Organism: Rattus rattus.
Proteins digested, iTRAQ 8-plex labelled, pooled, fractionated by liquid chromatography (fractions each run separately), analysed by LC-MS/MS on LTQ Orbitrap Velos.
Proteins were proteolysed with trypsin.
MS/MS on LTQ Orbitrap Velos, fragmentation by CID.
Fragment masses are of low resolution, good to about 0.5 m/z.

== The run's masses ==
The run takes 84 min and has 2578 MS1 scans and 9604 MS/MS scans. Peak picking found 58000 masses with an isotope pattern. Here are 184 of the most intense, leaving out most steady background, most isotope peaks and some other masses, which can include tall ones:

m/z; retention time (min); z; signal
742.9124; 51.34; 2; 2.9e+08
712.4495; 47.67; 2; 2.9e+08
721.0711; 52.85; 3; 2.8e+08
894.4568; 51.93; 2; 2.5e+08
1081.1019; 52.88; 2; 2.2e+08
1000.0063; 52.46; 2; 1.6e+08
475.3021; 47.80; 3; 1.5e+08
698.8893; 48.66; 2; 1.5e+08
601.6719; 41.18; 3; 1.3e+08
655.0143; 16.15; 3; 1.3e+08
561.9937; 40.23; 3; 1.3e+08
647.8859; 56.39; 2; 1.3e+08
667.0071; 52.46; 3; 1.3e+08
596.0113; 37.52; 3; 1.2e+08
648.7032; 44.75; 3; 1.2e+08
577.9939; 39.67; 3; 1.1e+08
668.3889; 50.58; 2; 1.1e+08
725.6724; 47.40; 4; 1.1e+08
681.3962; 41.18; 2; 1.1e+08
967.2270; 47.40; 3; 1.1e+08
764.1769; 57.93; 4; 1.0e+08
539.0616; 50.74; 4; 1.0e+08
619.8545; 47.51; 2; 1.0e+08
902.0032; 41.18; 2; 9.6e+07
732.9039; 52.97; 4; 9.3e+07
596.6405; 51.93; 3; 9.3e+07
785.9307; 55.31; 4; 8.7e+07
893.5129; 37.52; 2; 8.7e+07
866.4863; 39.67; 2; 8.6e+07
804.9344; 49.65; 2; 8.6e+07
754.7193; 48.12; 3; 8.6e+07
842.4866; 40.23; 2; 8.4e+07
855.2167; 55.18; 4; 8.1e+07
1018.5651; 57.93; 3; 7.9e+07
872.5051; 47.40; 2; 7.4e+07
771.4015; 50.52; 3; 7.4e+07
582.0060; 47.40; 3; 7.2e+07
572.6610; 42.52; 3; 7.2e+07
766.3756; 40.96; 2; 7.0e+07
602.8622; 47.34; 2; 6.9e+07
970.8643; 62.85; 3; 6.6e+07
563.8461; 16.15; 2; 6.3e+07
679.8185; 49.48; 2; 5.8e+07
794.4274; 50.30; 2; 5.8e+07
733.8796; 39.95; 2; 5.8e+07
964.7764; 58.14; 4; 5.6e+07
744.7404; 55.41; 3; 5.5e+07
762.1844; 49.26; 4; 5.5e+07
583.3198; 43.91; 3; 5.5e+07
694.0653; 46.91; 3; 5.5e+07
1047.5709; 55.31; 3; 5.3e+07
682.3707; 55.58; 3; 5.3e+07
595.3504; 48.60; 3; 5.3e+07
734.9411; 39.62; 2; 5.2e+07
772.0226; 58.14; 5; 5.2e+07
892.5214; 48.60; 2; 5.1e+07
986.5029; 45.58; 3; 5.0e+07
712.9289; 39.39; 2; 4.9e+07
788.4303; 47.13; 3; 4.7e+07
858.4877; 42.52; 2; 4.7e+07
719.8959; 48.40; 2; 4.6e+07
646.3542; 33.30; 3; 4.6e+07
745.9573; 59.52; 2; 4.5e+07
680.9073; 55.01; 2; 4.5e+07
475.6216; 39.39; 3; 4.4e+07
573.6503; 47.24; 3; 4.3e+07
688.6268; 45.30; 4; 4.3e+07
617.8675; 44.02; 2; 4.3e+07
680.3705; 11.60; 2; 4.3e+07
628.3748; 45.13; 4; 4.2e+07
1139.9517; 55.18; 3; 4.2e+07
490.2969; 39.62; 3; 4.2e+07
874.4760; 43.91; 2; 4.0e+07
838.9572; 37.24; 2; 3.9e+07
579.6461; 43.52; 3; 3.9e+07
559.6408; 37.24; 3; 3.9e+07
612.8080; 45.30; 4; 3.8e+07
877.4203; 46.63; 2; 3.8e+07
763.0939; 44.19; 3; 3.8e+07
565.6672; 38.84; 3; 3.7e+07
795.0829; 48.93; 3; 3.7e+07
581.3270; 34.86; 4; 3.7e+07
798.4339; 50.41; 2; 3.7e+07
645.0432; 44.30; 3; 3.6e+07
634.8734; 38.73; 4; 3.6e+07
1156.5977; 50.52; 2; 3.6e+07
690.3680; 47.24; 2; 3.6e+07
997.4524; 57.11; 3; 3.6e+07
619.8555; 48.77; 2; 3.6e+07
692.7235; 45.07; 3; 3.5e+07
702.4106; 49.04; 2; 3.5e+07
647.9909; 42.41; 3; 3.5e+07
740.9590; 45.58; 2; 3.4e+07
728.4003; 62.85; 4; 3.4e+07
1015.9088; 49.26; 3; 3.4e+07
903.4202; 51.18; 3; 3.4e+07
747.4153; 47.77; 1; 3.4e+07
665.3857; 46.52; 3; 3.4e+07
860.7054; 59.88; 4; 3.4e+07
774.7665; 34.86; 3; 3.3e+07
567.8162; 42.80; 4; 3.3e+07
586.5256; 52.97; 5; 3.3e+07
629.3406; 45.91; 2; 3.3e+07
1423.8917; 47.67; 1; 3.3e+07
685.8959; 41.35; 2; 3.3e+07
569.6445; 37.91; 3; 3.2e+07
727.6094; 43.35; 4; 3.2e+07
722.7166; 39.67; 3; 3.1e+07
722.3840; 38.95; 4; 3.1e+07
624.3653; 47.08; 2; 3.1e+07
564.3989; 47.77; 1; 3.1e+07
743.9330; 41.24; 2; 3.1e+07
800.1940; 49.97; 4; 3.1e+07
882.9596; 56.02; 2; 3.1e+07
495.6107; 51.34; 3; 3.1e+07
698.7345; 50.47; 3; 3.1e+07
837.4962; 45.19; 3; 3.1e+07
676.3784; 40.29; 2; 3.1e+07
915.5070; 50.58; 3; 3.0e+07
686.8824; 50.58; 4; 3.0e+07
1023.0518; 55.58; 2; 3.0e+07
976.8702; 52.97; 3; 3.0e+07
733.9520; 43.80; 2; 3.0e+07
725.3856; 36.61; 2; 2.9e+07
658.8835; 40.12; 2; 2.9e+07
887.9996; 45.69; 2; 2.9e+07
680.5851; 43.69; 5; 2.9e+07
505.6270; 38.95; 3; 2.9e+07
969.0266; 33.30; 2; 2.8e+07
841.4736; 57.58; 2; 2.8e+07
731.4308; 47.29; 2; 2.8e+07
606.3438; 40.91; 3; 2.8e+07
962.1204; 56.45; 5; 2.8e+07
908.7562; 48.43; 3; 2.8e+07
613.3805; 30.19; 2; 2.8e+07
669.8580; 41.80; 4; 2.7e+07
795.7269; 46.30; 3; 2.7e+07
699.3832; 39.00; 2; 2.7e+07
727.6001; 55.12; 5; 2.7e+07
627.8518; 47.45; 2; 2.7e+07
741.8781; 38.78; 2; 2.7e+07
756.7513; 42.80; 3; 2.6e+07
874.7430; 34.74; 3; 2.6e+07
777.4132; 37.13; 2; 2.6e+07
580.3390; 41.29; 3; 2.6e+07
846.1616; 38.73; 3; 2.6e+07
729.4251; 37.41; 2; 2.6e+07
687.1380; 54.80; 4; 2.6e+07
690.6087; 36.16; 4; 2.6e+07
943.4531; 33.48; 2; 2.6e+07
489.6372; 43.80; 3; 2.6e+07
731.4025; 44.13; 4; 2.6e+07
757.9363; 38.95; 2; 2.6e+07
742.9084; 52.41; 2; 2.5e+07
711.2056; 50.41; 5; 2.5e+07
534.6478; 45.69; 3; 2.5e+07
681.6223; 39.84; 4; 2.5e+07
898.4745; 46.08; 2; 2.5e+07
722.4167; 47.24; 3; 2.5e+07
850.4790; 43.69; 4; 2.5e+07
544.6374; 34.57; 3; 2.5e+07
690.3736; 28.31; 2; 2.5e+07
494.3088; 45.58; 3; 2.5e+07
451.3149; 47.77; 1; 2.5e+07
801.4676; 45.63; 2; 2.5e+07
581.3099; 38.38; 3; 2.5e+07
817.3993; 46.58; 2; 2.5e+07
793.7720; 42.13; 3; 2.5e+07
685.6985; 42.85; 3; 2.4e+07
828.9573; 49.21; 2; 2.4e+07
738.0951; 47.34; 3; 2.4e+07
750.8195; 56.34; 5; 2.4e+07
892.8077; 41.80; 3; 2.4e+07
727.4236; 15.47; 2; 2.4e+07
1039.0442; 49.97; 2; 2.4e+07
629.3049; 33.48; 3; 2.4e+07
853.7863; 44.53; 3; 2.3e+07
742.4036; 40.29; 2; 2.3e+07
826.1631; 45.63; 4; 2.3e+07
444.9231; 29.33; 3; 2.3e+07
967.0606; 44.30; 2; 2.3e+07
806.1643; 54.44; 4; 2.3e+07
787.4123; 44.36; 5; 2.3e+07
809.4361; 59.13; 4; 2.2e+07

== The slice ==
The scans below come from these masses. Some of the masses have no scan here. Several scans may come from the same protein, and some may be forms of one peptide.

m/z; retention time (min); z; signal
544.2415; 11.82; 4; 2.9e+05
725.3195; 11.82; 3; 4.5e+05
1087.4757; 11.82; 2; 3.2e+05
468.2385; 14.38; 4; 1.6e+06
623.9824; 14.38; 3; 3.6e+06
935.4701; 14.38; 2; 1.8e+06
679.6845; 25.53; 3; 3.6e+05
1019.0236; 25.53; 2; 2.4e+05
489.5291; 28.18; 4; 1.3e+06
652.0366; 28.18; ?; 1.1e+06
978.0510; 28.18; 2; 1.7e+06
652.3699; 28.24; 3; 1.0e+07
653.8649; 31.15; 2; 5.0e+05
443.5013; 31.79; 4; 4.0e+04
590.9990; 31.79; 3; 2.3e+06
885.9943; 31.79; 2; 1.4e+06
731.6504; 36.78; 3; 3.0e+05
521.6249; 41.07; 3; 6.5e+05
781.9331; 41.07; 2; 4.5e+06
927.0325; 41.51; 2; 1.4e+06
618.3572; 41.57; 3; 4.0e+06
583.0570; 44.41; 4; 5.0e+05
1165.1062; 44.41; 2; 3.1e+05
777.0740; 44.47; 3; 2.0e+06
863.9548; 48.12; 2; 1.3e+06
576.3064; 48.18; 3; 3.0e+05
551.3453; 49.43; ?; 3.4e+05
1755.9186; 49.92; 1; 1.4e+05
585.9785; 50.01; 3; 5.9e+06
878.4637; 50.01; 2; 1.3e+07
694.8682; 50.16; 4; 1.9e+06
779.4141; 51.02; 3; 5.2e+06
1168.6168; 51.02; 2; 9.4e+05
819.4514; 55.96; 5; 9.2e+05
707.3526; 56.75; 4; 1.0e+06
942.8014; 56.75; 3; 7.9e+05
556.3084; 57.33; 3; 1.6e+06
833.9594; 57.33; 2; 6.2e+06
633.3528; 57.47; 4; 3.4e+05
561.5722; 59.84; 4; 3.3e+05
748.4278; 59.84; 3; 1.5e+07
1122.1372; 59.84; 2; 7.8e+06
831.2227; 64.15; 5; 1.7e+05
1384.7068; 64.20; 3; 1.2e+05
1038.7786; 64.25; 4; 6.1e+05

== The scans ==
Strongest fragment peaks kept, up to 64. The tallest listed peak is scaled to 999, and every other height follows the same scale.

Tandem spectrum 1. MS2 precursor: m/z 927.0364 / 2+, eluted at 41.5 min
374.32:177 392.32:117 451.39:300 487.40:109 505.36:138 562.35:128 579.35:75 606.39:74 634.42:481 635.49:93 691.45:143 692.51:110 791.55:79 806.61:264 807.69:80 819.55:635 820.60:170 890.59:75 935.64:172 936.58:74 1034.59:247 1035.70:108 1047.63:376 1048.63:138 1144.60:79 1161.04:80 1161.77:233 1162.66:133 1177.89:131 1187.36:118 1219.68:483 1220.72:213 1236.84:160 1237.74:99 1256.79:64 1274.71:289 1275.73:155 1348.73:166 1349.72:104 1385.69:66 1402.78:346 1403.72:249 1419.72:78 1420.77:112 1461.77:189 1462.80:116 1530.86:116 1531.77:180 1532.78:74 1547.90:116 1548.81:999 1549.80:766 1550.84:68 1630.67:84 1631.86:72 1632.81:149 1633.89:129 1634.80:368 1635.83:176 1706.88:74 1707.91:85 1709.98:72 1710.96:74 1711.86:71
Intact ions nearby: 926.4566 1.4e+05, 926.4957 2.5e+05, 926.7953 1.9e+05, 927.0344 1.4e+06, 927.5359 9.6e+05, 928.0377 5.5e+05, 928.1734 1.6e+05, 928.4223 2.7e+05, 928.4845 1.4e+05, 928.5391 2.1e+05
Annotated peaks:
b1+	392.32
y1+	451.39
b2-H2O+	487.40
b2+	505.36
y2-NH3+	562.35
y2+	579.35
a3+	606.39
b3+	634.42
b3+ iso1	635.49
b4+	691.45
a5+	791.55
y4+	806.61
y4+ iso1	807.69
b5+	819.55
b5+ iso1	820.60
a6+	890.59
y5+	935.64
y5+ iso1	936.58
y6+	1034.59
y6+ iso1	1035.70
b7+	1047.63
b7+ iso1	1048.63
b8+	1161.77
y8+	1219.68
y8+ iso1	1220.72
b9-H2O+	1256.79
b9+	1274.71
b9+ iso1	1275.73
y9+	1348.73
y9+ iso1	1349.72
b10-NH3+	1385.69
b10+	1402.78
b10+ iso1	1403.72
y10+	1461.77
y10+ iso1	1462.80
What it could be:
* [+304.2054]-SLEGQVENLQK[+304.2054], 90%

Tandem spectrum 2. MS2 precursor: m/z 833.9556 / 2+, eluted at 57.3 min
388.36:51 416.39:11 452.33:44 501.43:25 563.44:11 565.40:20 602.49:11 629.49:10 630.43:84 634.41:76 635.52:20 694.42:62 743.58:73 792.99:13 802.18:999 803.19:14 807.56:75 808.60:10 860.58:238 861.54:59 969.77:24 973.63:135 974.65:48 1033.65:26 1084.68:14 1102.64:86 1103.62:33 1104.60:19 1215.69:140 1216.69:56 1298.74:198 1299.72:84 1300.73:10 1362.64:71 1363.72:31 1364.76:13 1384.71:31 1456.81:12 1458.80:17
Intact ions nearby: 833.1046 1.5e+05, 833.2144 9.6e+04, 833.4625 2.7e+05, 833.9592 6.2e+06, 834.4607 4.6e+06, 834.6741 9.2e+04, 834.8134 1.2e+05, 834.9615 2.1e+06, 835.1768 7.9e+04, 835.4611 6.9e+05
Annotated peaks:
y4+	416.39
b1+	452.33
y5+	563.44
b2+	565.40
y6+	634.41
y6+ iso1	635.52
b3+	694.42
b4+	807.56
b4+ iso1	808.60
y8+	860.58
y8+ iso1	861.54
y9+	973.63
y9+ iso1	974.65
b6+	1033.65
y10-H2O+	1084.68
y10+	1102.64
y10+ iso1	1103.62
y11+	1215.69
y11+ iso1	1216.69
What it could be:
* [+304.2054]-M[+15.9949]LELPEAFLAGR, 99%

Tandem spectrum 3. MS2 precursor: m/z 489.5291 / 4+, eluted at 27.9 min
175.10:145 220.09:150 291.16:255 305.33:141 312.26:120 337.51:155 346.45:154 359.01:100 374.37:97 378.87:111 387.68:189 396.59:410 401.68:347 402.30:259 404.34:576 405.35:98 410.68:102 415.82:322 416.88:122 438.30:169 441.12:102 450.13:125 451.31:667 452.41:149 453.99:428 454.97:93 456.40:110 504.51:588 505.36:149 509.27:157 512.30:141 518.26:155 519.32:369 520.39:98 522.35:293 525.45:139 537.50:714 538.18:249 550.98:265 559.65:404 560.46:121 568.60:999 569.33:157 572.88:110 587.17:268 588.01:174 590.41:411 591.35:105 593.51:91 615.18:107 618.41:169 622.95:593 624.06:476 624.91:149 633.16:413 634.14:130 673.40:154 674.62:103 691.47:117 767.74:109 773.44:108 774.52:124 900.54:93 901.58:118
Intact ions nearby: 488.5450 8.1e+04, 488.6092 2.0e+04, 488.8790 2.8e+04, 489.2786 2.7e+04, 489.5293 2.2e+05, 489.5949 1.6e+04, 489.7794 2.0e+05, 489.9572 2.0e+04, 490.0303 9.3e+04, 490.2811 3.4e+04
Annotated peaks:
y1+	175.10
y4++	396.59
b1+	404.34
b1+ iso1	405.35
y5++	453.99
y6++	504.51
b2+	519.32
b2+ iso1	520.39
b7++	525.45
y7++	568.60
b3+	590.41
b3+ iso1	591.35
y8++	633.16
b4-H2O+	673.40
b4+	691.47
y4-NH3+	774.52
What it could be:
* [+304.2054]-VDATEQTDLAK[+304.2054]R, 99%

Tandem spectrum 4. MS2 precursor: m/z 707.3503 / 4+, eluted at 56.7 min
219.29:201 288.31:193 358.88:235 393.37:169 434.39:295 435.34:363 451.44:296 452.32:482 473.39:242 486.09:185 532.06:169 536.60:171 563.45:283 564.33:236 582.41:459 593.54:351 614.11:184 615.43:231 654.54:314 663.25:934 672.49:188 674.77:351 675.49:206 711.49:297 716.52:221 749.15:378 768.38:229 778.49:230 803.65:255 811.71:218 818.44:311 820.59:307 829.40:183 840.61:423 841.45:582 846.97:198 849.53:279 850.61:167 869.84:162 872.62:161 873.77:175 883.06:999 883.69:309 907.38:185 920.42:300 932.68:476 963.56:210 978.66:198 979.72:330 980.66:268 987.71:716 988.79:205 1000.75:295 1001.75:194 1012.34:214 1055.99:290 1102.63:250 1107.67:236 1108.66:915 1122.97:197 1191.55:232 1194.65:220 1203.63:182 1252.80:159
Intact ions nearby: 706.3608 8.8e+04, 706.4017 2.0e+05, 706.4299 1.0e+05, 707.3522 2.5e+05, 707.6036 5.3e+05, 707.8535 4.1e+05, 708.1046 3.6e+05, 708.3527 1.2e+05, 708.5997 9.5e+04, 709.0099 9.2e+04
Annotated peaks:
y2+	288.31
y3+	435.34
b1+	452.32
y4+	582.41
b2+	615.43
y13+++	675.49
y5+	711.49
b3+	716.52
b8-H2O++ or b4+	803.65
y10++	818.44
y6+	840.61
y11++	883.06
b10++	920.42
y12++	932.68
b5+	963.56
y7+	987.71
y7+ iso1	988.79
y14++	1055.99
y8+	1102.63
b13++	1122.97
b7+	1191.55
y9+	1203.63
What it could be:
* [+304.2054]-M[+15.9949]YTSC[+57.0215]VEK[+304.2054]TDFEEFFLR, 99%

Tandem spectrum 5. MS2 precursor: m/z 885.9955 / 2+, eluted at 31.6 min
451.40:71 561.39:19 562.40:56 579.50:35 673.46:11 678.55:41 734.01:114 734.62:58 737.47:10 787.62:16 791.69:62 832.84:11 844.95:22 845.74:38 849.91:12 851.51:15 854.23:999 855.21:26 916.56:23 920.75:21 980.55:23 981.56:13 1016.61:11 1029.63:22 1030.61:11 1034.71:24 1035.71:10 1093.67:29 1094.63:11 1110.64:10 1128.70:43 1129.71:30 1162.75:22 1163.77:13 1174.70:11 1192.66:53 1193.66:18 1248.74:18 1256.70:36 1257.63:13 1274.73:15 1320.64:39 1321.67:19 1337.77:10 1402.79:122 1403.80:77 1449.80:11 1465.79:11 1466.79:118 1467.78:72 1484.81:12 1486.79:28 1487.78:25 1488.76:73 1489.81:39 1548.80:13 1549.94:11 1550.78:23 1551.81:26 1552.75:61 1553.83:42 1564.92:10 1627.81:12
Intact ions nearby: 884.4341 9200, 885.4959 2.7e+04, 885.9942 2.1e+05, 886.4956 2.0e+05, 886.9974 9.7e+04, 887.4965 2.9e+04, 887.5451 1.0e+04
Annotated peaks:
y1+	451.40
y2-NH3+	562.40
y2+	579.50
y3+	678.55
y7++	734.01
b4+	851.51
y5+	920.75
b5+	980.55
b5+ iso1	981.56
y6+	1034.71
y6+ iso1	1035.71
b6+	1093.67
b6+ iso1	1094.63
b7-H2O+	1174.70
b7+	1192.66
b7+ iso1	1193.66
b8+	1320.64
b8+ iso1	1321.67
y7+	1466.79
y7+ iso1	1467.78
What it could be:
* [+42.0106]-M[+15.9949]DK[+304.2054]NELVQK[+304.2054], 99%

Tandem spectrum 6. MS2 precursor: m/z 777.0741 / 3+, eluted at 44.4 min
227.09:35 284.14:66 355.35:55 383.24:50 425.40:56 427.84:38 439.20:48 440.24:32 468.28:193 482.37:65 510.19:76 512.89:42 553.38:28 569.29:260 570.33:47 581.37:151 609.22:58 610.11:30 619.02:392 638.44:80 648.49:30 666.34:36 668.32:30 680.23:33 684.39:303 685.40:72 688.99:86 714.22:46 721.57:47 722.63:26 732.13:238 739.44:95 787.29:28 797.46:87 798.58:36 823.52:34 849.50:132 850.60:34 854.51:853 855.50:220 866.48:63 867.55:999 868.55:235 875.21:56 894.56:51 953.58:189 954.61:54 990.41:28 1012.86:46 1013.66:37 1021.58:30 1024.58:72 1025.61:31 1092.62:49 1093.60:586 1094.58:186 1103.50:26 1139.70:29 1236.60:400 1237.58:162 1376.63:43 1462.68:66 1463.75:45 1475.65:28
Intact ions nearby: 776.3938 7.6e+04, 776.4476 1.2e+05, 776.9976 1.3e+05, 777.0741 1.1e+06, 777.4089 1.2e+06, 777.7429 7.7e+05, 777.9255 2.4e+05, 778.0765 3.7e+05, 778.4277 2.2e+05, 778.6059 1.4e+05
Annotated peaks:
y3+	425.40
y8++	427.84
b1+	468.28
y4+	482.37
y10++	512.89
a2+	553.38
y5+	569.29
b2+	581.37
y12++	619.02
b3+	638.44
y6-H2O+	666.34
y6+	684.39
y6+ iso1	685.40
b10++	688.99
y14++	732.13
b4+	739.44
y7+	797.46
y7+ iso1	798.58
b13++	823.52
b5-H2O+	849.50
b5-H2O+ iso1	850.60
y8+	854.51
y8+ iso1	855.50
b5+	867.55
b5+ iso1	868.55
y9+	953.58
y9+ iso1	954.61
b17++	1021.58
y10+	1024.58
y10+ iso1	1025.61
b7+	1093.60
b7+ iso1	1094.58
y11+	1139.70
y12+	1236.60
y12+ iso1	1237.58
b10+	1376.63
y14+	1462.68
y14+ iso1	1463.75
b11+	1475.65
What it could be:
* [+304.2054]-YLGTQPEPDAVGLDSGHIR, 99%

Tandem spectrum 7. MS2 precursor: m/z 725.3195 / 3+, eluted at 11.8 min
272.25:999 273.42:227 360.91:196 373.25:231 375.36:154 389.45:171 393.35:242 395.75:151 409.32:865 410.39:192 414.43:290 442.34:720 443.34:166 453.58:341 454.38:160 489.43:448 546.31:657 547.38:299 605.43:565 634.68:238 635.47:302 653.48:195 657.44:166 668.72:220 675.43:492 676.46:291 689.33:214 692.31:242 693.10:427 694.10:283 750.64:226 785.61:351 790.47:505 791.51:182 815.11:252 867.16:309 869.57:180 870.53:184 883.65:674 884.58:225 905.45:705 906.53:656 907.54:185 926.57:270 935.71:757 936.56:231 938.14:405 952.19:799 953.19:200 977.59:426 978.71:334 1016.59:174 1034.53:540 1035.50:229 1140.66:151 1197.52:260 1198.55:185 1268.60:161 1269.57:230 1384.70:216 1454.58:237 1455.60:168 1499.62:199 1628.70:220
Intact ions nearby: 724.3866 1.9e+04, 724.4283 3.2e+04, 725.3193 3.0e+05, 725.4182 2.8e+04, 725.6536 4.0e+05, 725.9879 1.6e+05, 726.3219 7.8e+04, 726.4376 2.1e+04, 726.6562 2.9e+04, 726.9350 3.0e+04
Annotated peaks:
y2+	272.25
b3++	360.91
b4++	389.45
y6++	395.75
y3+	409.32
y3+ iso1	410.39
a1+	414.43
b1+	442.34
b1+ iso1	443.34
y7++	453.58
b6++	489.43
y4+	546.31
y4+ iso1	547.38
b2+	605.43
y5-H2O+	657.44
y5+	675.43
b9++	693.10
b10++	750.64
y13++	785.61
y6+	790.47
y6+ iso1	791.51
b11++	815.11
y14++	867.16
b12++	883.65
y7+	905.45
b13++	952.19
b6+	977.59
b6+ iso1	978.71
y8+	1034.53
y8+ iso1	1035.50
b7+	1140.66
y9+	1197.52
y9+ iso1	1198.55
y10+	1268.60
b8+	1269.57
b9+	1384.70
y12+	1454.58
y12+ iso1	1455.60
b10+	1499.62
b11+	1628.70
What it could be:
* [+304.2054]-HYN[+0.9840]GEAYEDDEHHPR, 95%

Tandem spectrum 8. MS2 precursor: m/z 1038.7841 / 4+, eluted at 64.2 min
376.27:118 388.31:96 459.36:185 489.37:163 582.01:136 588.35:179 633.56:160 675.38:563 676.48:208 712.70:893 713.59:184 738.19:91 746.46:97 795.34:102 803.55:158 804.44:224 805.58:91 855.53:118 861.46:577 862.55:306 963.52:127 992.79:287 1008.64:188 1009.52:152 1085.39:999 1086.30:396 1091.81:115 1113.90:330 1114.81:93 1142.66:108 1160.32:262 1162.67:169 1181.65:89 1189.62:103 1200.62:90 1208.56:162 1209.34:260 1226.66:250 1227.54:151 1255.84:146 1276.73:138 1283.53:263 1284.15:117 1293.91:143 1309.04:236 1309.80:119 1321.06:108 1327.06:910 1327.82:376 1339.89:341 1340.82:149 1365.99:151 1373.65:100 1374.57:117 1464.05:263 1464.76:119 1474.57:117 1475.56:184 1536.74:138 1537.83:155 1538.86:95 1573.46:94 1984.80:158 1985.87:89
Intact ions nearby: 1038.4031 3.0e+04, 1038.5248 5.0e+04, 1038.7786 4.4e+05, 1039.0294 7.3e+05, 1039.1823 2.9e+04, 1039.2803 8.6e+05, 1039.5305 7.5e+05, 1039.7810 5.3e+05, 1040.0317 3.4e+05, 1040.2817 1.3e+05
Annotated peaks:
b1+	376.27
y3+	388.31
y4+	459.36
b2+	489.37
b8++	582.01
y5+	588.35
y6+	675.38
y6+ iso1	676.48
b10++	712.70
b5+	803.55
y7+	804.44
y7+ iso1	805.58
y8+	861.46
y8+ iso1	862.55
b6+	963.52
y17++	992.79
y9+	1008.64
y9+ iso1	1009.52
b14++	1085.39
b15++	1113.90
y27+++	1160.32
b8+	1162.67
y10-H2O+ or y18++	1208.56
y10+ or b17++	1226.66
b9+	1276.73
b18++	1283.53
y20++	1309.04
b19++	1339.89
y11+	1373.65
b21++	1464.05
y12+	1474.57
b11+	1536.74
b11+ iso1	1537.83
What it could be:
* [+304.2054]-AIANEC[+57.0215]QANFISIK[+304.2054]GPELLTM[+15.9949]W[+31.9898]FGESEANVR, 90%

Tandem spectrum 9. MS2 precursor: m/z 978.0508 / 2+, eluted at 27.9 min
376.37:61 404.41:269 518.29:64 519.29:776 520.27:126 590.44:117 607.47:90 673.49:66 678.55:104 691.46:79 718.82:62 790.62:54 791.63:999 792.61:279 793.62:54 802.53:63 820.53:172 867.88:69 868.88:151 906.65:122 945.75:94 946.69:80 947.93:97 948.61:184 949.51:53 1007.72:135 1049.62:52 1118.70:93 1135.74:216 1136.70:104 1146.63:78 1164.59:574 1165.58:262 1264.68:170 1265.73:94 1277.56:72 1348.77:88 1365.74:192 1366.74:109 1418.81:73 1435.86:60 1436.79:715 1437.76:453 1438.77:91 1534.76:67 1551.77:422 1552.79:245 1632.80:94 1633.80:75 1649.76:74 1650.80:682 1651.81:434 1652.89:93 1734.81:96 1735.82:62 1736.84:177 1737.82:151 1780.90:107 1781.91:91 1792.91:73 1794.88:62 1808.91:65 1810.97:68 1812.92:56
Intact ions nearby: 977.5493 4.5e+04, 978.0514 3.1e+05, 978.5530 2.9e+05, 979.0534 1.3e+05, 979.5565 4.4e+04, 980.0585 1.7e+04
Same neutral mass as scan 3, in a different charge state and at about the same time. Recurring here: scan 3's b1+, b2+, b3+ and b4+.
Annotated peaks:
a1+	376.37
b1+	404.41
b2+	519.29
b2+ iso1	520.27
b3+	590.44
y2+	607.47
b4-H2O+	673.49
y3+	678.55
b4+	691.46
y4+	791.63
y4+ iso1	792.61
b5-H2O+	802.53
b5+	820.53
y5+	906.65
b6+	948.61
b6+ iso1	949.51
y6+	1007.72
b7+	1049.62
y7-NH3+	1118.70
y7+	1135.74
y7+ iso1	1136.70
b8-H2O+	1146.63
b8+	1164.59
b8+ iso1	1165.58
y8+	1264.68
y8+ iso1	1265.73
b10+	1348.77
y9+	1365.74
y9+ iso1	1366.74
y10-H2O+	1418.81
y10+	1436.79
y10+ iso1	1437.76
y11+	1551.77
y11+ iso1	1552.79
What it could be:
* [+304.2054]-VDATEQTDLAK[+304.2054]R, 99%

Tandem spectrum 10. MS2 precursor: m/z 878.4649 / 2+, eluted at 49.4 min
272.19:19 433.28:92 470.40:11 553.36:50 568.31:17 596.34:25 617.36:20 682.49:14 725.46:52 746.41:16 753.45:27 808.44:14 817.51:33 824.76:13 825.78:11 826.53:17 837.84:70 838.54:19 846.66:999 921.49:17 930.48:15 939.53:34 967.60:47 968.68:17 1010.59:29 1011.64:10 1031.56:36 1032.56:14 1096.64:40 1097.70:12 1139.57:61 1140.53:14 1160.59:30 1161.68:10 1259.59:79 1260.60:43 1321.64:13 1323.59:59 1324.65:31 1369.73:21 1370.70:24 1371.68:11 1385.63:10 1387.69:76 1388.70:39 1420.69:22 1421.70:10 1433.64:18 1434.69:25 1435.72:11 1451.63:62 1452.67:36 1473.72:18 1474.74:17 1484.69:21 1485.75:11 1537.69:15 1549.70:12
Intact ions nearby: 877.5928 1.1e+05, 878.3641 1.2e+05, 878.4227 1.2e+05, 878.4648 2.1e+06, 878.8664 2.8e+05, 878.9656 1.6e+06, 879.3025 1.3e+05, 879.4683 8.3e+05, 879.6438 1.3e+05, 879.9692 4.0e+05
Annotated peaks:
y2+	272.19
b1+	433.28
b2+	596.34
y5+	617.36
b3+	725.46
y7+	817.51
b5+	939.53
b6+	1010.59
b6+ iso1	1011.64
y9+	1031.56
y9+ iso1	1032.56
b7+	1139.57
b7+ iso1	1140.53
y10+	1160.59
y10+ iso1	1161.68
y11+	1323.59
y11+ iso1	1324.65
b10+	1484.69
b10+ iso1	1485.75
What it could be:
* [+304.2054]-QYETLAEM[+15.9949]VVPR, 99%

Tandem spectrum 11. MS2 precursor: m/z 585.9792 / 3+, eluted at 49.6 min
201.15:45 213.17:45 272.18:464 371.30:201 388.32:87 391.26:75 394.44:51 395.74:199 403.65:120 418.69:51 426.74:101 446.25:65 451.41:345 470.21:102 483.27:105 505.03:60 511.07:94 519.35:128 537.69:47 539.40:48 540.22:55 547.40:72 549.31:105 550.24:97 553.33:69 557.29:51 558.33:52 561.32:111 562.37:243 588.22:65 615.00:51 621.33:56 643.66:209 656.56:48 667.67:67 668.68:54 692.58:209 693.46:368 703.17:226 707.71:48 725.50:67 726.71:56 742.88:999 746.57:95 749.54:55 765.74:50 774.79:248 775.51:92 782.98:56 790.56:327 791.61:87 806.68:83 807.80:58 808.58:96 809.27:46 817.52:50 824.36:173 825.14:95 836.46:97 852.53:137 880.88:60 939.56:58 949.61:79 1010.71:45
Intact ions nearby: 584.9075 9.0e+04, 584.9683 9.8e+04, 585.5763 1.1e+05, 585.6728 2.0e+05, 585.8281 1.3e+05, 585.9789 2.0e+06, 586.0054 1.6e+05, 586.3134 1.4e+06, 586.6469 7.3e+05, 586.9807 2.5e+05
The same neutral mass as scan 10, in a different charge state and at about the same time. Recurring here: that scan's b3+, b5+, b6+, y2+ and y7+.
Annotated peaks:
y2+	272.18
y3+	371.30
y4+	470.21
b7-H2O++	561.32
b8++	643.66
b9++	693.46
b3+	725.50
b10++	742.88
y6+	746.57
y7+	817.52
b5+	939.56
b6+	1010.71
What it could be:
* [+304.2054]-QYETLAEM[+15.9949]VVPR, 90%

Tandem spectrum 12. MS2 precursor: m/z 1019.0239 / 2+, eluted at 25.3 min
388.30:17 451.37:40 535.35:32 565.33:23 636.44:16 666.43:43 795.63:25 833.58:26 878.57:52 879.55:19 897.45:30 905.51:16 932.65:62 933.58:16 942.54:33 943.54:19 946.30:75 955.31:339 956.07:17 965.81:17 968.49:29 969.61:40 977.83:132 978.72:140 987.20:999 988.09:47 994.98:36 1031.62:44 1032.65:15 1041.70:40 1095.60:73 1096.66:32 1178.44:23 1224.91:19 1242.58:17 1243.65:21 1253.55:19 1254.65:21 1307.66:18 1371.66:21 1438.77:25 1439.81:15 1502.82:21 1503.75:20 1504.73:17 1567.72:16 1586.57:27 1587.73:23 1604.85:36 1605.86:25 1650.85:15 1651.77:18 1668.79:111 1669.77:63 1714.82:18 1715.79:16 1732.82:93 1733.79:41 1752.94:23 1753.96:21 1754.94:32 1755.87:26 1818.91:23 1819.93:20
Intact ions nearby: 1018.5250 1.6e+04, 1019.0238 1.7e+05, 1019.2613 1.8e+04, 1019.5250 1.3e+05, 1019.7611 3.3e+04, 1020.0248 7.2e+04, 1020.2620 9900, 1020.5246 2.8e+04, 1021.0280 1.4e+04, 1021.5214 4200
Annotated peaks:
y1+	451.37
b2+	535.35
y2+	565.33
b3+	636.44
y3+	666.43
y4+	795.63
b5+	897.45
y5+	942.54
y5+ iso1	943.54
a6+	968.49
b6-H2O+	978.72
y6+	1041.70
b7+	1095.60
b7+ iso1	1096.66
y8+	1254.65
b9+	1371.66
y10+	1502.82
y10+ iso1	1503.75
What it could be:
* [+304.2054]-TETM[+15.9949]NVVM[+15.9949]ETNK[+304.2054], 90%

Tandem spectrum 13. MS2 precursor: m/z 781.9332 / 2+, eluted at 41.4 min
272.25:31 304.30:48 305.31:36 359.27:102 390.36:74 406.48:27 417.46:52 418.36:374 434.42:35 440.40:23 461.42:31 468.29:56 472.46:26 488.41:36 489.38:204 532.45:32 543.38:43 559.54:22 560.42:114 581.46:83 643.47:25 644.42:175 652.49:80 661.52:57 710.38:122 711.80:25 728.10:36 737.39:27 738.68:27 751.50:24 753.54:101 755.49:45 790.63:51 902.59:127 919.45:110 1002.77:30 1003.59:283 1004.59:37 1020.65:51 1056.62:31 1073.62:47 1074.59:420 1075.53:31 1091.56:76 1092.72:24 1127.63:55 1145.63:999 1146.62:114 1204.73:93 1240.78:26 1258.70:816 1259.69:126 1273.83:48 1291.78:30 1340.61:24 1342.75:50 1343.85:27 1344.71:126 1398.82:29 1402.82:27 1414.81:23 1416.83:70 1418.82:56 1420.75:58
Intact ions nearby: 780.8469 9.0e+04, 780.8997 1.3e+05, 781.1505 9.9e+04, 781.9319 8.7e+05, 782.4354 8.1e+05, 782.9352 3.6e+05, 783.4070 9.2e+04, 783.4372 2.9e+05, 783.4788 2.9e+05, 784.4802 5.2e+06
Annotated peaks:
y2+	272.25
y3+	359.27
a1+	390.36
b1+	418.36
a2+	461.42
y4+	472.46
b2+	489.38
a3+	532.45
y5+	543.38
b3+	560.42
b4-H2O+	643.47
y6+	644.42
b4+	661.52
y7-H2O+	755.49
b5+	790.63
y8+	902.59
b6+	919.45
y9+	1003.59
y9+ iso1	1004.59
b7+	1020.65
y10-H2O+	1056.62
b8-H2O+	1073.62
y10+	1074.59
y10+ iso1	1075.53
b8+	1091.56
b8+ iso1	1092.72
y11-H2O+	1127.63
y11+	1145.63
y11+ iso1	1146.62
b9+	1204.73
b10-H2O+	1273.83
b10+	1291.78
What it could be:
* [+304.2054]-LAATEETAISPR, 99%

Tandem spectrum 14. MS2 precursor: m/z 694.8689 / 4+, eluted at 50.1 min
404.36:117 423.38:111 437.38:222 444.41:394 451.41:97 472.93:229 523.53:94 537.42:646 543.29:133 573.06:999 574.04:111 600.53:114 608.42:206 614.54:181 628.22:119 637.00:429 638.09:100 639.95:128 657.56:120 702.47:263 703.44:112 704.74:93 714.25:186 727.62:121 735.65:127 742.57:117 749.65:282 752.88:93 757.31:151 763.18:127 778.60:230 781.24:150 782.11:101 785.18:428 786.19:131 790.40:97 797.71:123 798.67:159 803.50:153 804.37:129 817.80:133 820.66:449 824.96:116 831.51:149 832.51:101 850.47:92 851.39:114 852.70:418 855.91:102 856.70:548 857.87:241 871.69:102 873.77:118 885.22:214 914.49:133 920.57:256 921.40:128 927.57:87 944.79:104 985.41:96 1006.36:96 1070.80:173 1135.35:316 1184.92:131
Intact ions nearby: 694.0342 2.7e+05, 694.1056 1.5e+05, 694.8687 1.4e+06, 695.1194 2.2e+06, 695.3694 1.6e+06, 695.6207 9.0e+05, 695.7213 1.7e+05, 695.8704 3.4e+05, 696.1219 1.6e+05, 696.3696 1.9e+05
Annotated peaks:
b1+	404.36
b5++	437.38
y4+	444.41
b6++	472.93
b7++	537.42
b8++	573.06
b9++	608.42
b10++	637.00
y6+	702.47
y6+ iso1	703.44
y12++	752.88
y7+	831.51
y7+ iso1	832.51
y15++	852.70
b5+	873.77
b6+	944.79
What it could be:
* [+304.2054]-VRALEAEAAGLREQM[+15.9949]EEEVVAR, 99%

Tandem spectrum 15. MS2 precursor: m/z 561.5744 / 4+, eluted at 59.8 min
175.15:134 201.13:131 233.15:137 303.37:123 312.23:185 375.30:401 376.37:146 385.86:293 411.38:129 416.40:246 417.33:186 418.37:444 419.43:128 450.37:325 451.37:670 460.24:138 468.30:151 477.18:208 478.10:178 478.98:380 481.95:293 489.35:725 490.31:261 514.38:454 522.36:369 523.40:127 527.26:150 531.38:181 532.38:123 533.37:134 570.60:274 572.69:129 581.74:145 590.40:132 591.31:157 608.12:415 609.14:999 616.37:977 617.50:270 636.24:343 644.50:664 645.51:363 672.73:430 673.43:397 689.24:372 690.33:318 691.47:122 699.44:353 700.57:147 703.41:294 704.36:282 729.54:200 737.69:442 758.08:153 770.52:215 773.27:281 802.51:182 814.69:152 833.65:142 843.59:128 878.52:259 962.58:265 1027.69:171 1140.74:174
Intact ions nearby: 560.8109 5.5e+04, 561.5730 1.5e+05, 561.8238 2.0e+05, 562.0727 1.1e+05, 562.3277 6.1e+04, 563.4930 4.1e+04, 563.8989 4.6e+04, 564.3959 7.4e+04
Annotated peaks:
y1+	175.15
y2+	303.37
y3+	416.40
b1+	418.37
b1+ iso1	419.43
b2+	489.35
b2+ iso1	490.31
y4-H2O+	527.26
y10++	609.14
y5+	616.37
y5+ iso1	617.50
y11++	644.50
y12++	672.73
b4+	699.44
b4+ iso1	700.57
y6+	729.54
y13++	737.69
b12++	758.08
b5+	770.52
y14++	773.27
b13++	814.69
y7+	843.59
b8+	1027.69
b9+	1140.74
What it could be:
* [+304.2054]-IAPLAEGALPYNLAELQR, 99%

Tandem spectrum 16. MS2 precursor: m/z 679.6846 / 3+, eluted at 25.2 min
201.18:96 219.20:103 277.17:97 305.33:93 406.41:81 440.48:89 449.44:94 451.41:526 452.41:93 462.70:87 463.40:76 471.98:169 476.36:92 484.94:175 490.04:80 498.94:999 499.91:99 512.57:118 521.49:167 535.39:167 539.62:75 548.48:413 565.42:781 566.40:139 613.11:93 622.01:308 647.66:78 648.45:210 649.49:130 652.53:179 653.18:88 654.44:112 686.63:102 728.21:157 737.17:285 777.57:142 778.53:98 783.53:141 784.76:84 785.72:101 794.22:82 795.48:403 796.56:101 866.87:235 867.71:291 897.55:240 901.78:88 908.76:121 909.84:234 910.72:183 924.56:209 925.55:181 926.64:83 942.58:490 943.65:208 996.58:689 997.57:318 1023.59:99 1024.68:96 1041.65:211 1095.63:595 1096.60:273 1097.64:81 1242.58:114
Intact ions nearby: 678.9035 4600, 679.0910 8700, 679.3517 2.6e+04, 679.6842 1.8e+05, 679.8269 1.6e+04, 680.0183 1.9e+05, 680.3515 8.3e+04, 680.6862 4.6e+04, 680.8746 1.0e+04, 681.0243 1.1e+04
The same neutral mass as scan 12, in a different charge state and at about the same time. The peaks in common include scan 12's b2+, b5+, b7+, y1+, y2+, y4+, y5+ and y6+.
Annotated peaks:
b1+	406.41
y1+	451.41
y1+ iso1	452.41
y5++	471.98
b6-H2O++	490.04
b6++	498.94
y6++	521.49
b2+	535.39
b7-H2O++	539.62
b7++	548.48
y2+	565.42
y2+ iso1	566.40
b8-H2O++	613.11
b8++	622.01
y3-H2O+	648.45
b9++	686.63
b10++	737.17
y4-H2O+	777.57
b4+	783.53
b11++	794.22
y4+	795.48
y4+ iso1	796.56
b5+	897.55
y5-H2O+	924.56
y5+	942.58
y5+ iso1	943.65
b6+	996.58
b6+ iso1	997.57
y6-H2O+	1023.59
y6+	1041.65
b7+	1095.63
b7+ iso1	1096.60
b8+	1242.58
What it could be:
* [+304.2054]-TETM[+15.9949]NVVM[+15.9949]ETNK[+304.2054], 99%

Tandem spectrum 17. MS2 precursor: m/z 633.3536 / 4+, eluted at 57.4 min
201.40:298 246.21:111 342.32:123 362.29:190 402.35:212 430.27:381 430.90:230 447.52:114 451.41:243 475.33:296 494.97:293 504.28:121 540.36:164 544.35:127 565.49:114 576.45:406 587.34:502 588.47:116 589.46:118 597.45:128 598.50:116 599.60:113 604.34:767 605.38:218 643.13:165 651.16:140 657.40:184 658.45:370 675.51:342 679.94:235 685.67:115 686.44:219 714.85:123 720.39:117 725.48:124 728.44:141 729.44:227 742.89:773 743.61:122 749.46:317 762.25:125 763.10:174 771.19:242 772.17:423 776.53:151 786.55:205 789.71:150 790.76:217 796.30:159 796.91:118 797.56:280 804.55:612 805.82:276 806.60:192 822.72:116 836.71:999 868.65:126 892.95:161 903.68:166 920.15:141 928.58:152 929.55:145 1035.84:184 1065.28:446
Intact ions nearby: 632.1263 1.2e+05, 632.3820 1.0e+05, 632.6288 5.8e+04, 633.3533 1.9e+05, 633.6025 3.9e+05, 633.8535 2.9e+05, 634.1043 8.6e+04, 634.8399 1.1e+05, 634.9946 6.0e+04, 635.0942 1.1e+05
Annotated peaks:
y2+	246.21
b1+	362.29
y3+	402.35
y8++	430.27
b2+	475.33
y9++	494.97
a3+	576.45
b8++ or y5-NH3+	587.34
y5+ or b3+	604.34
b4-H2O+ or y6-H2O+	657.40
y6+ or b4+	675.51
y12++	679.94
y7-H2O+	728.44
y7-NH3+	729.44
b11++	772.17
b5-H2O+ or b19+++	786.55
b5+	804.55
b12++	836.71
b13++	892.95
b6+	903.68
y16++ or b14++	928.58
b17++	1065.28
What it could be:
* [+304.2054]-GLEAEVLRLQEELAASDRAR, 99%

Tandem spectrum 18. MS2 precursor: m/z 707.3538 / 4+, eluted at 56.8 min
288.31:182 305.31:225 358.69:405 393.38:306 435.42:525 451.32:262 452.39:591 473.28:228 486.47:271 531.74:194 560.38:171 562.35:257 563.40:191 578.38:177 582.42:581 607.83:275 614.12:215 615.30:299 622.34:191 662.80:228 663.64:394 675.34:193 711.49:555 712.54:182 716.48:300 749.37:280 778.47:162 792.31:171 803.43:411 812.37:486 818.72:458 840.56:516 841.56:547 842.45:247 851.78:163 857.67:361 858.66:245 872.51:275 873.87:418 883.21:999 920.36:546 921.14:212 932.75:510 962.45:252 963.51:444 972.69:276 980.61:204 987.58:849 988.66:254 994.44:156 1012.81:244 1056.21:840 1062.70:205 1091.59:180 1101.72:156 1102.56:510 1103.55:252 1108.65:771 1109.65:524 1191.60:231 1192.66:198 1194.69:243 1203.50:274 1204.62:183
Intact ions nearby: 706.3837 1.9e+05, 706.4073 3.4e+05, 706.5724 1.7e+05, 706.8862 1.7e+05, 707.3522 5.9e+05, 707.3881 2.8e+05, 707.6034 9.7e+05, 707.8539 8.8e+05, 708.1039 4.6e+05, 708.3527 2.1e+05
Same precursor as scan 4 and at about the same time. Shared peaks include scan 4's y6+, y7+, y8+, y9+, y10++, y11++, y12++ and y14++.
Annotated peaks:
y2+	288.31
y3+	435.42
b1+	452.39
y4+	582.42
b2+	615.30
y12+++	622.34
y5+	711.49
y5+ iso1	712.54
b3+	716.48
b4+	803.43
b8++	812.37
y10++	818.72
y6+	840.56
y11++	883.21
b10++	920.36
y12++	932.75
b5+	963.51
y7+	987.58
y7+ iso1	988.66
y13++	1012.81
y14++	1056.21
b6+	1062.70
y8+	1102.56
y8+ iso1	1103.55
b7+	1191.60
b7+ iso1	1192.66
y9+	1203.50
y9+ iso1	1204.62
What it could be:
* [+304.2054]-M[+15.9949]YTSC[+57.0215]VEK[+304.2054]TDFEEFFLR, 99%

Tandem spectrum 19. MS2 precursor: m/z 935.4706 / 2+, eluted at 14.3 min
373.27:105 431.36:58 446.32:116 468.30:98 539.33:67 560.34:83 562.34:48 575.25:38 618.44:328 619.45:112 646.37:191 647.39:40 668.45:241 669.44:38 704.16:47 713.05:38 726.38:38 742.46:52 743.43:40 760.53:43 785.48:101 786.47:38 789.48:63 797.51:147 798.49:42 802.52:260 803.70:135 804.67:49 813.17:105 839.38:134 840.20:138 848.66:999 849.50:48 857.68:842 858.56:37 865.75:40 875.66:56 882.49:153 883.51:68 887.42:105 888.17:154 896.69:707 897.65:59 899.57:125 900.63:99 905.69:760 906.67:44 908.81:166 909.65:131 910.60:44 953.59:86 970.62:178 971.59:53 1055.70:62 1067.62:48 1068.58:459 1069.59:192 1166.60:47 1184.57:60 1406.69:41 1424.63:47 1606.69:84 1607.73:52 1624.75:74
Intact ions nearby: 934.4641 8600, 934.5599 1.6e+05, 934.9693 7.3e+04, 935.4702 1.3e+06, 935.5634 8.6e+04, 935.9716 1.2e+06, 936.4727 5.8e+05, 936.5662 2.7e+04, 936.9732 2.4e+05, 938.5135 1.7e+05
Annotated peaks:
y4+	446.32
b1+	468.30
b2+	539.33
y5+	575.25
y6+	646.37
y6+ iso1	647.39
b3+	668.45
b3+ iso1	669.44
y7-NH3+	785.48
y7-NH3+ iso1	786.47
b4+	797.51
b4+ iso1	798.49
y7+	802.52
y7+ iso1	803.70
b11++	813.17
b12++	848.66
y8-H2O+	899.57
b5+	953.59
y9-H2O+	1055.70
b6+	1068.58
b6+ iso1	1069.59
y10-H2O+	1184.57
b9-H2O+	1406.69
b9+	1424.63
b11+	1624.75
What it could be:
* [+304.2054]-YAEERDRAEAEAR, 99%

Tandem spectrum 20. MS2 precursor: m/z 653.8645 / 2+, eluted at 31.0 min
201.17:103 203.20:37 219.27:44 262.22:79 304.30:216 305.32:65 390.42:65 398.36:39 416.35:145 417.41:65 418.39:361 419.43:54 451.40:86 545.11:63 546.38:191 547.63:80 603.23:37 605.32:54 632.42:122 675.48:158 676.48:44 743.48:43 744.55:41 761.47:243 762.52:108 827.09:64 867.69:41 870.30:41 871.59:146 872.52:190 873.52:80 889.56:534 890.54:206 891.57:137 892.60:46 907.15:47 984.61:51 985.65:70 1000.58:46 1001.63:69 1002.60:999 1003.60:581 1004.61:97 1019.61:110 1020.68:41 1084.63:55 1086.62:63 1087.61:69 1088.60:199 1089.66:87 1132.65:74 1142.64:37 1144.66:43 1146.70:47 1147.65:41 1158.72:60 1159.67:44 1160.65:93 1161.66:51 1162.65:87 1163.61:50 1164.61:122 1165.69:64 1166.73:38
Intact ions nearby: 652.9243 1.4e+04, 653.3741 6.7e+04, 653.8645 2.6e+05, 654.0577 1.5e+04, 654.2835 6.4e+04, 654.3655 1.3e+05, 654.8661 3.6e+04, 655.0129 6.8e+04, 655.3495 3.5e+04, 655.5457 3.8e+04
Annotated peaks:
a1+	390.42
y3-H2O+	398.36
y3+	416.35
b1+	418.39
b1+ iso1	419.43
b2+	546.38
y5+	632.42
b3+	675.48
b3+ iso1	676.48
y6-H2O+	743.48
y6+	761.47
b4+	762.52
y7-H2O+	871.59
y7-NH3+	872.52
y7+	889.56
y7+ iso1	890.54
b5+	891.57
b5+ iso1	892.60
b6-H2O+	1001.63
b6-NH3+	1002.60
b6-NH3+ iso1	1003.60
b6+	1019.61
b6+ iso1	1020.68
b7+	1132.65
What it could be:
* [+304.2054]-LQESEQLR, 99%

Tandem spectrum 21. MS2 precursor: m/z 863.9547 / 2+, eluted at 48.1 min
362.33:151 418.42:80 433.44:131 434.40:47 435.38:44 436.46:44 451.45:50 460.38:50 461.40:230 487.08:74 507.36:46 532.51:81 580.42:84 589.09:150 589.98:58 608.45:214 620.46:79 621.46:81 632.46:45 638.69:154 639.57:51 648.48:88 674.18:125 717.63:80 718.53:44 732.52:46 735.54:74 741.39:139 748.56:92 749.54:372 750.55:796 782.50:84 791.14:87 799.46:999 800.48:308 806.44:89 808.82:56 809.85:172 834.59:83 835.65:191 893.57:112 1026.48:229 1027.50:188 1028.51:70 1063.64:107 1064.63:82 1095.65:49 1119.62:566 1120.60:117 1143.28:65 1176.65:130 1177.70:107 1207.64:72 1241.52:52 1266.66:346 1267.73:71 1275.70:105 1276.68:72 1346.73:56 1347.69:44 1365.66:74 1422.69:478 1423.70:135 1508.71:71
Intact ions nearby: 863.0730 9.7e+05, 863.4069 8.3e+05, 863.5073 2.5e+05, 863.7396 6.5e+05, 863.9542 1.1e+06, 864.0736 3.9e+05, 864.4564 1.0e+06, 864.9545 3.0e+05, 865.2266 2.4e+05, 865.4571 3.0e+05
Annotated peaks:
b1+	362.33
a2+	433.44
b2+	461.40
a3+	580.42
b3+	608.45
y5+	632.46
b11++	791.14
b5+	834.59
y7+	893.57
b7+	1095.65
y9+	1119.62
y9+ iso1	1120.60
y10+	1266.66
y10+ iso1	1267.73
y11+	1365.66
What it could be:
* [+304.2054]-GVFPENFTERVQ, 99%

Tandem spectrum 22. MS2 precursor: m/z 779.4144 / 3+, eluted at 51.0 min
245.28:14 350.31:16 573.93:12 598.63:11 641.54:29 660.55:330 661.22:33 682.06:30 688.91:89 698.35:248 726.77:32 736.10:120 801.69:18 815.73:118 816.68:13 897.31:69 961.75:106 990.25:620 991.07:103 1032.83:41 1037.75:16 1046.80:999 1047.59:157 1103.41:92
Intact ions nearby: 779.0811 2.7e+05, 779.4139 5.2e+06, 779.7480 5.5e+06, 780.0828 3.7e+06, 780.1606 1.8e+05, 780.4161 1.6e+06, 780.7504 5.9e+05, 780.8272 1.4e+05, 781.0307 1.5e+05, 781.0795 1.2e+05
Annotated peaks:
y2+	245.28
b14+++	641.54
b15+++	660.55
b9++	682.06
b16+++	698.35
b17+++	736.10
b12++	815.73
b13++	897.31
b14++	961.75
b15++	990.25
b16++	1046.80
b17++ or y10+	1103.41
What it could be:
* [+304.2054]-SRRESPESEGPIYEGLIL, 90%

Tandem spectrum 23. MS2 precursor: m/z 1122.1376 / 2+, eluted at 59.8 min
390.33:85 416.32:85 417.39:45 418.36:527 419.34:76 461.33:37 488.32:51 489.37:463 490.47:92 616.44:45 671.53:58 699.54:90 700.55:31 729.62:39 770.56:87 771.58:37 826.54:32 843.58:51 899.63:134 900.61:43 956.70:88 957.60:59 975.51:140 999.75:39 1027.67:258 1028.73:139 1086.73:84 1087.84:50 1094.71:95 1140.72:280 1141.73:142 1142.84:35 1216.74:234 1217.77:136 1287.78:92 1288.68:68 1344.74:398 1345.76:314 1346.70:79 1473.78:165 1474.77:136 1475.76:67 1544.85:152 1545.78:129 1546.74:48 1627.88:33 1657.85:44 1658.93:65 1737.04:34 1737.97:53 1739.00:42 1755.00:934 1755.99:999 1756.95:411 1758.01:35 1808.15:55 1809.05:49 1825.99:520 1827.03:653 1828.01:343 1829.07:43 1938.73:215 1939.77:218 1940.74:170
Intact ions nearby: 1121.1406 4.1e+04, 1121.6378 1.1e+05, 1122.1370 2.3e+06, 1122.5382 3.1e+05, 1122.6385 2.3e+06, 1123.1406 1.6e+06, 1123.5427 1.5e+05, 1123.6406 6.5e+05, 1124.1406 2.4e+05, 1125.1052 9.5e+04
The same neutral mass as scan 15, at another charge and at about the same time. Recurring here: scan 15's b4+, b5+, b8+, b9+, y3+, y5+, y6+ and y7+.
Annotated peaks:
a1+	390.33
y3+	416.32
b1+	418.36
b1+ iso1	419.34
a2+	461.33
b2+	489.37
b2+ iso1	490.47
y5+	616.44
a4+	671.53
b4+	699.54
b4+ iso1	700.55
y6+	729.62
b5+	770.56
b5+ iso1	771.58
y7-NH3+	826.54
y7+	843.58
b6+	899.63
b6+ iso1	900.61
b7+	956.70
b7+ iso1	957.60
a8+	999.75
b8+	1027.67
b8+ iso1	1028.73
b9+	1140.72
b9+ iso1	1141.73
y10+	1216.74
y10+ iso1	1217.77
y11+	1287.78
y11+ iso1	1288.68
y12+	1344.74
y12+ iso1	1345.76
y13+	1473.78
y13+ iso1	1474.77
y14+	1544.85
y14+ iso1	1545.78
b13+	1627.88
y15+	1657.85
y16-H2O+	1737.04
y16-NH3+	1737.97
y16-NH3+ iso1	1739.00
y16+	1755.00
y16+ iso1	1755.99
y17+	1825.99
y17+ iso1	1827.03
What it could be:
* [+304.2054]-IAPLAEGALPYNLAELQR, 99%

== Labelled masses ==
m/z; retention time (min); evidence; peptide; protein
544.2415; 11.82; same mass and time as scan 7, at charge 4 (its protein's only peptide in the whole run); [+304.2054]-HYN[+0.9840]GEAYEDDEHHPR; Dnaja1 (rests on one peptide)
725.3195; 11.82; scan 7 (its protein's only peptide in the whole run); [+304.2054]-HYN[+0.9840]GEAYEDDEHHPR; Dnaja1 (rests on one peptide)
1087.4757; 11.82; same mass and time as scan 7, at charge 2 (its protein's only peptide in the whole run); [+304.2054]-HYN[+0.9840]GEAYEDDEHHPR; Dnaja1 (rests on one peptide)
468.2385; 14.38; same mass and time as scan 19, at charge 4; [+304.2054]-YAEERDRAEAEAR; Myh9 (or a close relative)
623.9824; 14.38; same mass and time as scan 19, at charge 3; [+304.2054]-YAEERDRAEAEAR; Myh9 (or a close relative)
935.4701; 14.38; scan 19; [+304.2054]-YAEERDRAEAEAR; Myh9 (or a close relative)
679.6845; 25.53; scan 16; [+304.2054]-TETM[+15.9949]NVVM[+15.9949]ETNK[+304.2054]; Tpr
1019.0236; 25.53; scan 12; [+304.2054]-TETM[+15.9949]NVVM[+15.9949]ETNK[+304.2054]; Tpr
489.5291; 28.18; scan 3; [+304.2054]-VDATEQTDLAK[+304.2054]R; Pdia4
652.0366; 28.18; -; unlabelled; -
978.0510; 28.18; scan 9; [+304.2054]-VDATEQTDLAK[+304.2054]R; Pdia4
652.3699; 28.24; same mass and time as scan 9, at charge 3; [+304.2054]-VDATEQTDLAK[+304.2054]R; Pdia4
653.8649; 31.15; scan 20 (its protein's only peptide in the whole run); [+304.2054]-LQESEQLR; Alg1 (rests on one peptide)
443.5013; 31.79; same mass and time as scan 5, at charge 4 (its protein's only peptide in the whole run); [+42.0106]-M[+15.9949]DK[+304.2054]NELVQK[+304.2054]; Ywhaz (rests on one peptide)
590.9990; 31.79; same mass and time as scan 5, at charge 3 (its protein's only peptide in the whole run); [+42.0106]-M[+15.9949]DK[+304.2054]NELVQK[+304.2054]; Ywhaz (rests on one peptide)
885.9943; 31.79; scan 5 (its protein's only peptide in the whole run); [+42.0106]-M[+15.9949]DK[+304.2054]NELVQK[+304.2054]; Ywhaz (rests on one peptide)
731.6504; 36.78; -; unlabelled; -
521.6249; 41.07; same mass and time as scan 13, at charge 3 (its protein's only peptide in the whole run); [+304.2054]-LAATEETAISPR; Paxx (rests on one peptide)
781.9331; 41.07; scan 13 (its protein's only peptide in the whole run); [+304.2054]-LAATEETAISPR; Paxx (rests on one peptide)
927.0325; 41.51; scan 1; [+304.2054]-SLEGQVENLQK[+304.2054]; Tpr
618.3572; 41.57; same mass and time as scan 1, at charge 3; [+304.2054]-SLEGQVENLQK[+304.2054]; Tpr
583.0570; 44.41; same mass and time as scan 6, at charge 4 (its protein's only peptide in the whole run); [+304.2054]-YLGTQPEPDAVGLDSGHIR; Tst (rests on one peptide)
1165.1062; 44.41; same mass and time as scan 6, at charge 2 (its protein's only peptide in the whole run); [+304.2054]-YLGTQPEPDAVGLDSGHIR; Tst (rests on one peptide)
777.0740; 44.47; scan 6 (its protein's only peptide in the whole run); [+304.2054]-YLGTQPEPDAVGLDSGHIR; Tst (rests on one peptide)
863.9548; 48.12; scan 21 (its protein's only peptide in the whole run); [+304.2054]-GVFPENFTERVQ; Bin1 (rests on one peptide)
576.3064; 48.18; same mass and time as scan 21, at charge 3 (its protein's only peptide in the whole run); [+304.2054]-GVFPENFTERVQ; Bin1 (rests on one peptide)
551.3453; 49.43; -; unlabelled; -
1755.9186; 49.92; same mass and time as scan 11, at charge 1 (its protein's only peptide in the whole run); [+304.2054]-QYETLAEM[+15.9949]VVPR; Atp6v1c1 (rests on one peptide)
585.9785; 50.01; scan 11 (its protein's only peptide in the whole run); [+304.2054]-QYETLAEM[+15.9949]VVPR; Atp6v1c1 (rests on one peptide)
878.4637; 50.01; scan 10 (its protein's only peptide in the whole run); [+304.2054]-QYETLAEM[+15.9949]VVPR; Atp6v1c1 (rests on one peptide)
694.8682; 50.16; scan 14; [+304.2054]-VRALEAEAAGLREQM[+15.9949]EEEVVAR; Myh14
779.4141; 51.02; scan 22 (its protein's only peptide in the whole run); [+304.2054]-SRRESPESEGPIYEGLIL; Vps35 (rests on one peptide)
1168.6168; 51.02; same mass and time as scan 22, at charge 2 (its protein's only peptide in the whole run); [+304.2054]-SRRESPESEGPIYEGLIL; Vps35 (rests on one peptide)
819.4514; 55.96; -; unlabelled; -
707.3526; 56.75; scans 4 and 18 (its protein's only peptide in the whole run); [+304.2054]-M[+15.9949]YTSC[+57.0215]VEK[+304.2054]TDFEEFFLR; Uqcc1 (rests on one peptide)
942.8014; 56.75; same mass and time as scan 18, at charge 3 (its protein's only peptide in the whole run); [+304.2054]-M[+15.9949]YTSC[+57.0215]VEK[+304.2054]TDFEEFFLR; Uqcc1 (rests on one peptide)
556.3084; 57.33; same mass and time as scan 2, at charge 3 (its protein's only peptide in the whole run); [+304.2054]-M[+15.9949]LELPEAFLAGR; Ddc (rests on one peptide)
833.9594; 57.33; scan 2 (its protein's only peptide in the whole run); [+304.2054]-M[+15.9949]LELPEAFLAGR; Ddc (rests on one peptide)
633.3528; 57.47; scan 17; [+304.2054]-GLEAEVLRLQEELAASDRAR; Myh14
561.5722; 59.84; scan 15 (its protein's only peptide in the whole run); [+304.2054]-IAPLAEGALPYNLAELQR; Slc25a12 (rests on one peptide)
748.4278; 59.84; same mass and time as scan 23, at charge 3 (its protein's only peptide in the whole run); [+304.2054]-IAPLAEGALPYNLAELQR; Slc25a12 (rests on one peptide)
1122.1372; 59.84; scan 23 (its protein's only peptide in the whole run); [+304.2054]-IAPLAEGALPYNLAELQR; Slc25a12 (rests on one peptide)
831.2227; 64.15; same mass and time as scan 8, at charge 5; [+304.2054]-AIANEC[+57.0215]QANFISIK[+304.2054]GPELLTM[+15.9949]W[+31.9898]FGESEANVR; Vcp
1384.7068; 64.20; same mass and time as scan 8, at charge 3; [+304.2054]-AIANEC[+57.0215]QANFISIK[+304.2054]GPELLTM[+15.9949]W[+31.9898]FGESEANVR; Vcp
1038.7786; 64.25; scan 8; [+304.2054]-AIANEC[+57.0215]QANFISIK[+304.2054]GPELLTM[+15.9949]W[+31.9898]FGESEANVR; Vcp

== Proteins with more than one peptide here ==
- Scans 1, 12 and 16: 2 peptides of Nucleoprotein TPR (Tpr, F1MA98, Rattus norvegicus). These scans cover residues 1266-1277 and 1491-1501 of its 2360 residues.
- Scans 14 and 17: 2 peptides of Myosin heavy chain 14 (Myh14, A0A8I6A9A3, Rattus norvegicus). These scans cover residues 1400-1421 and 1746-1765 of its 2041 residues.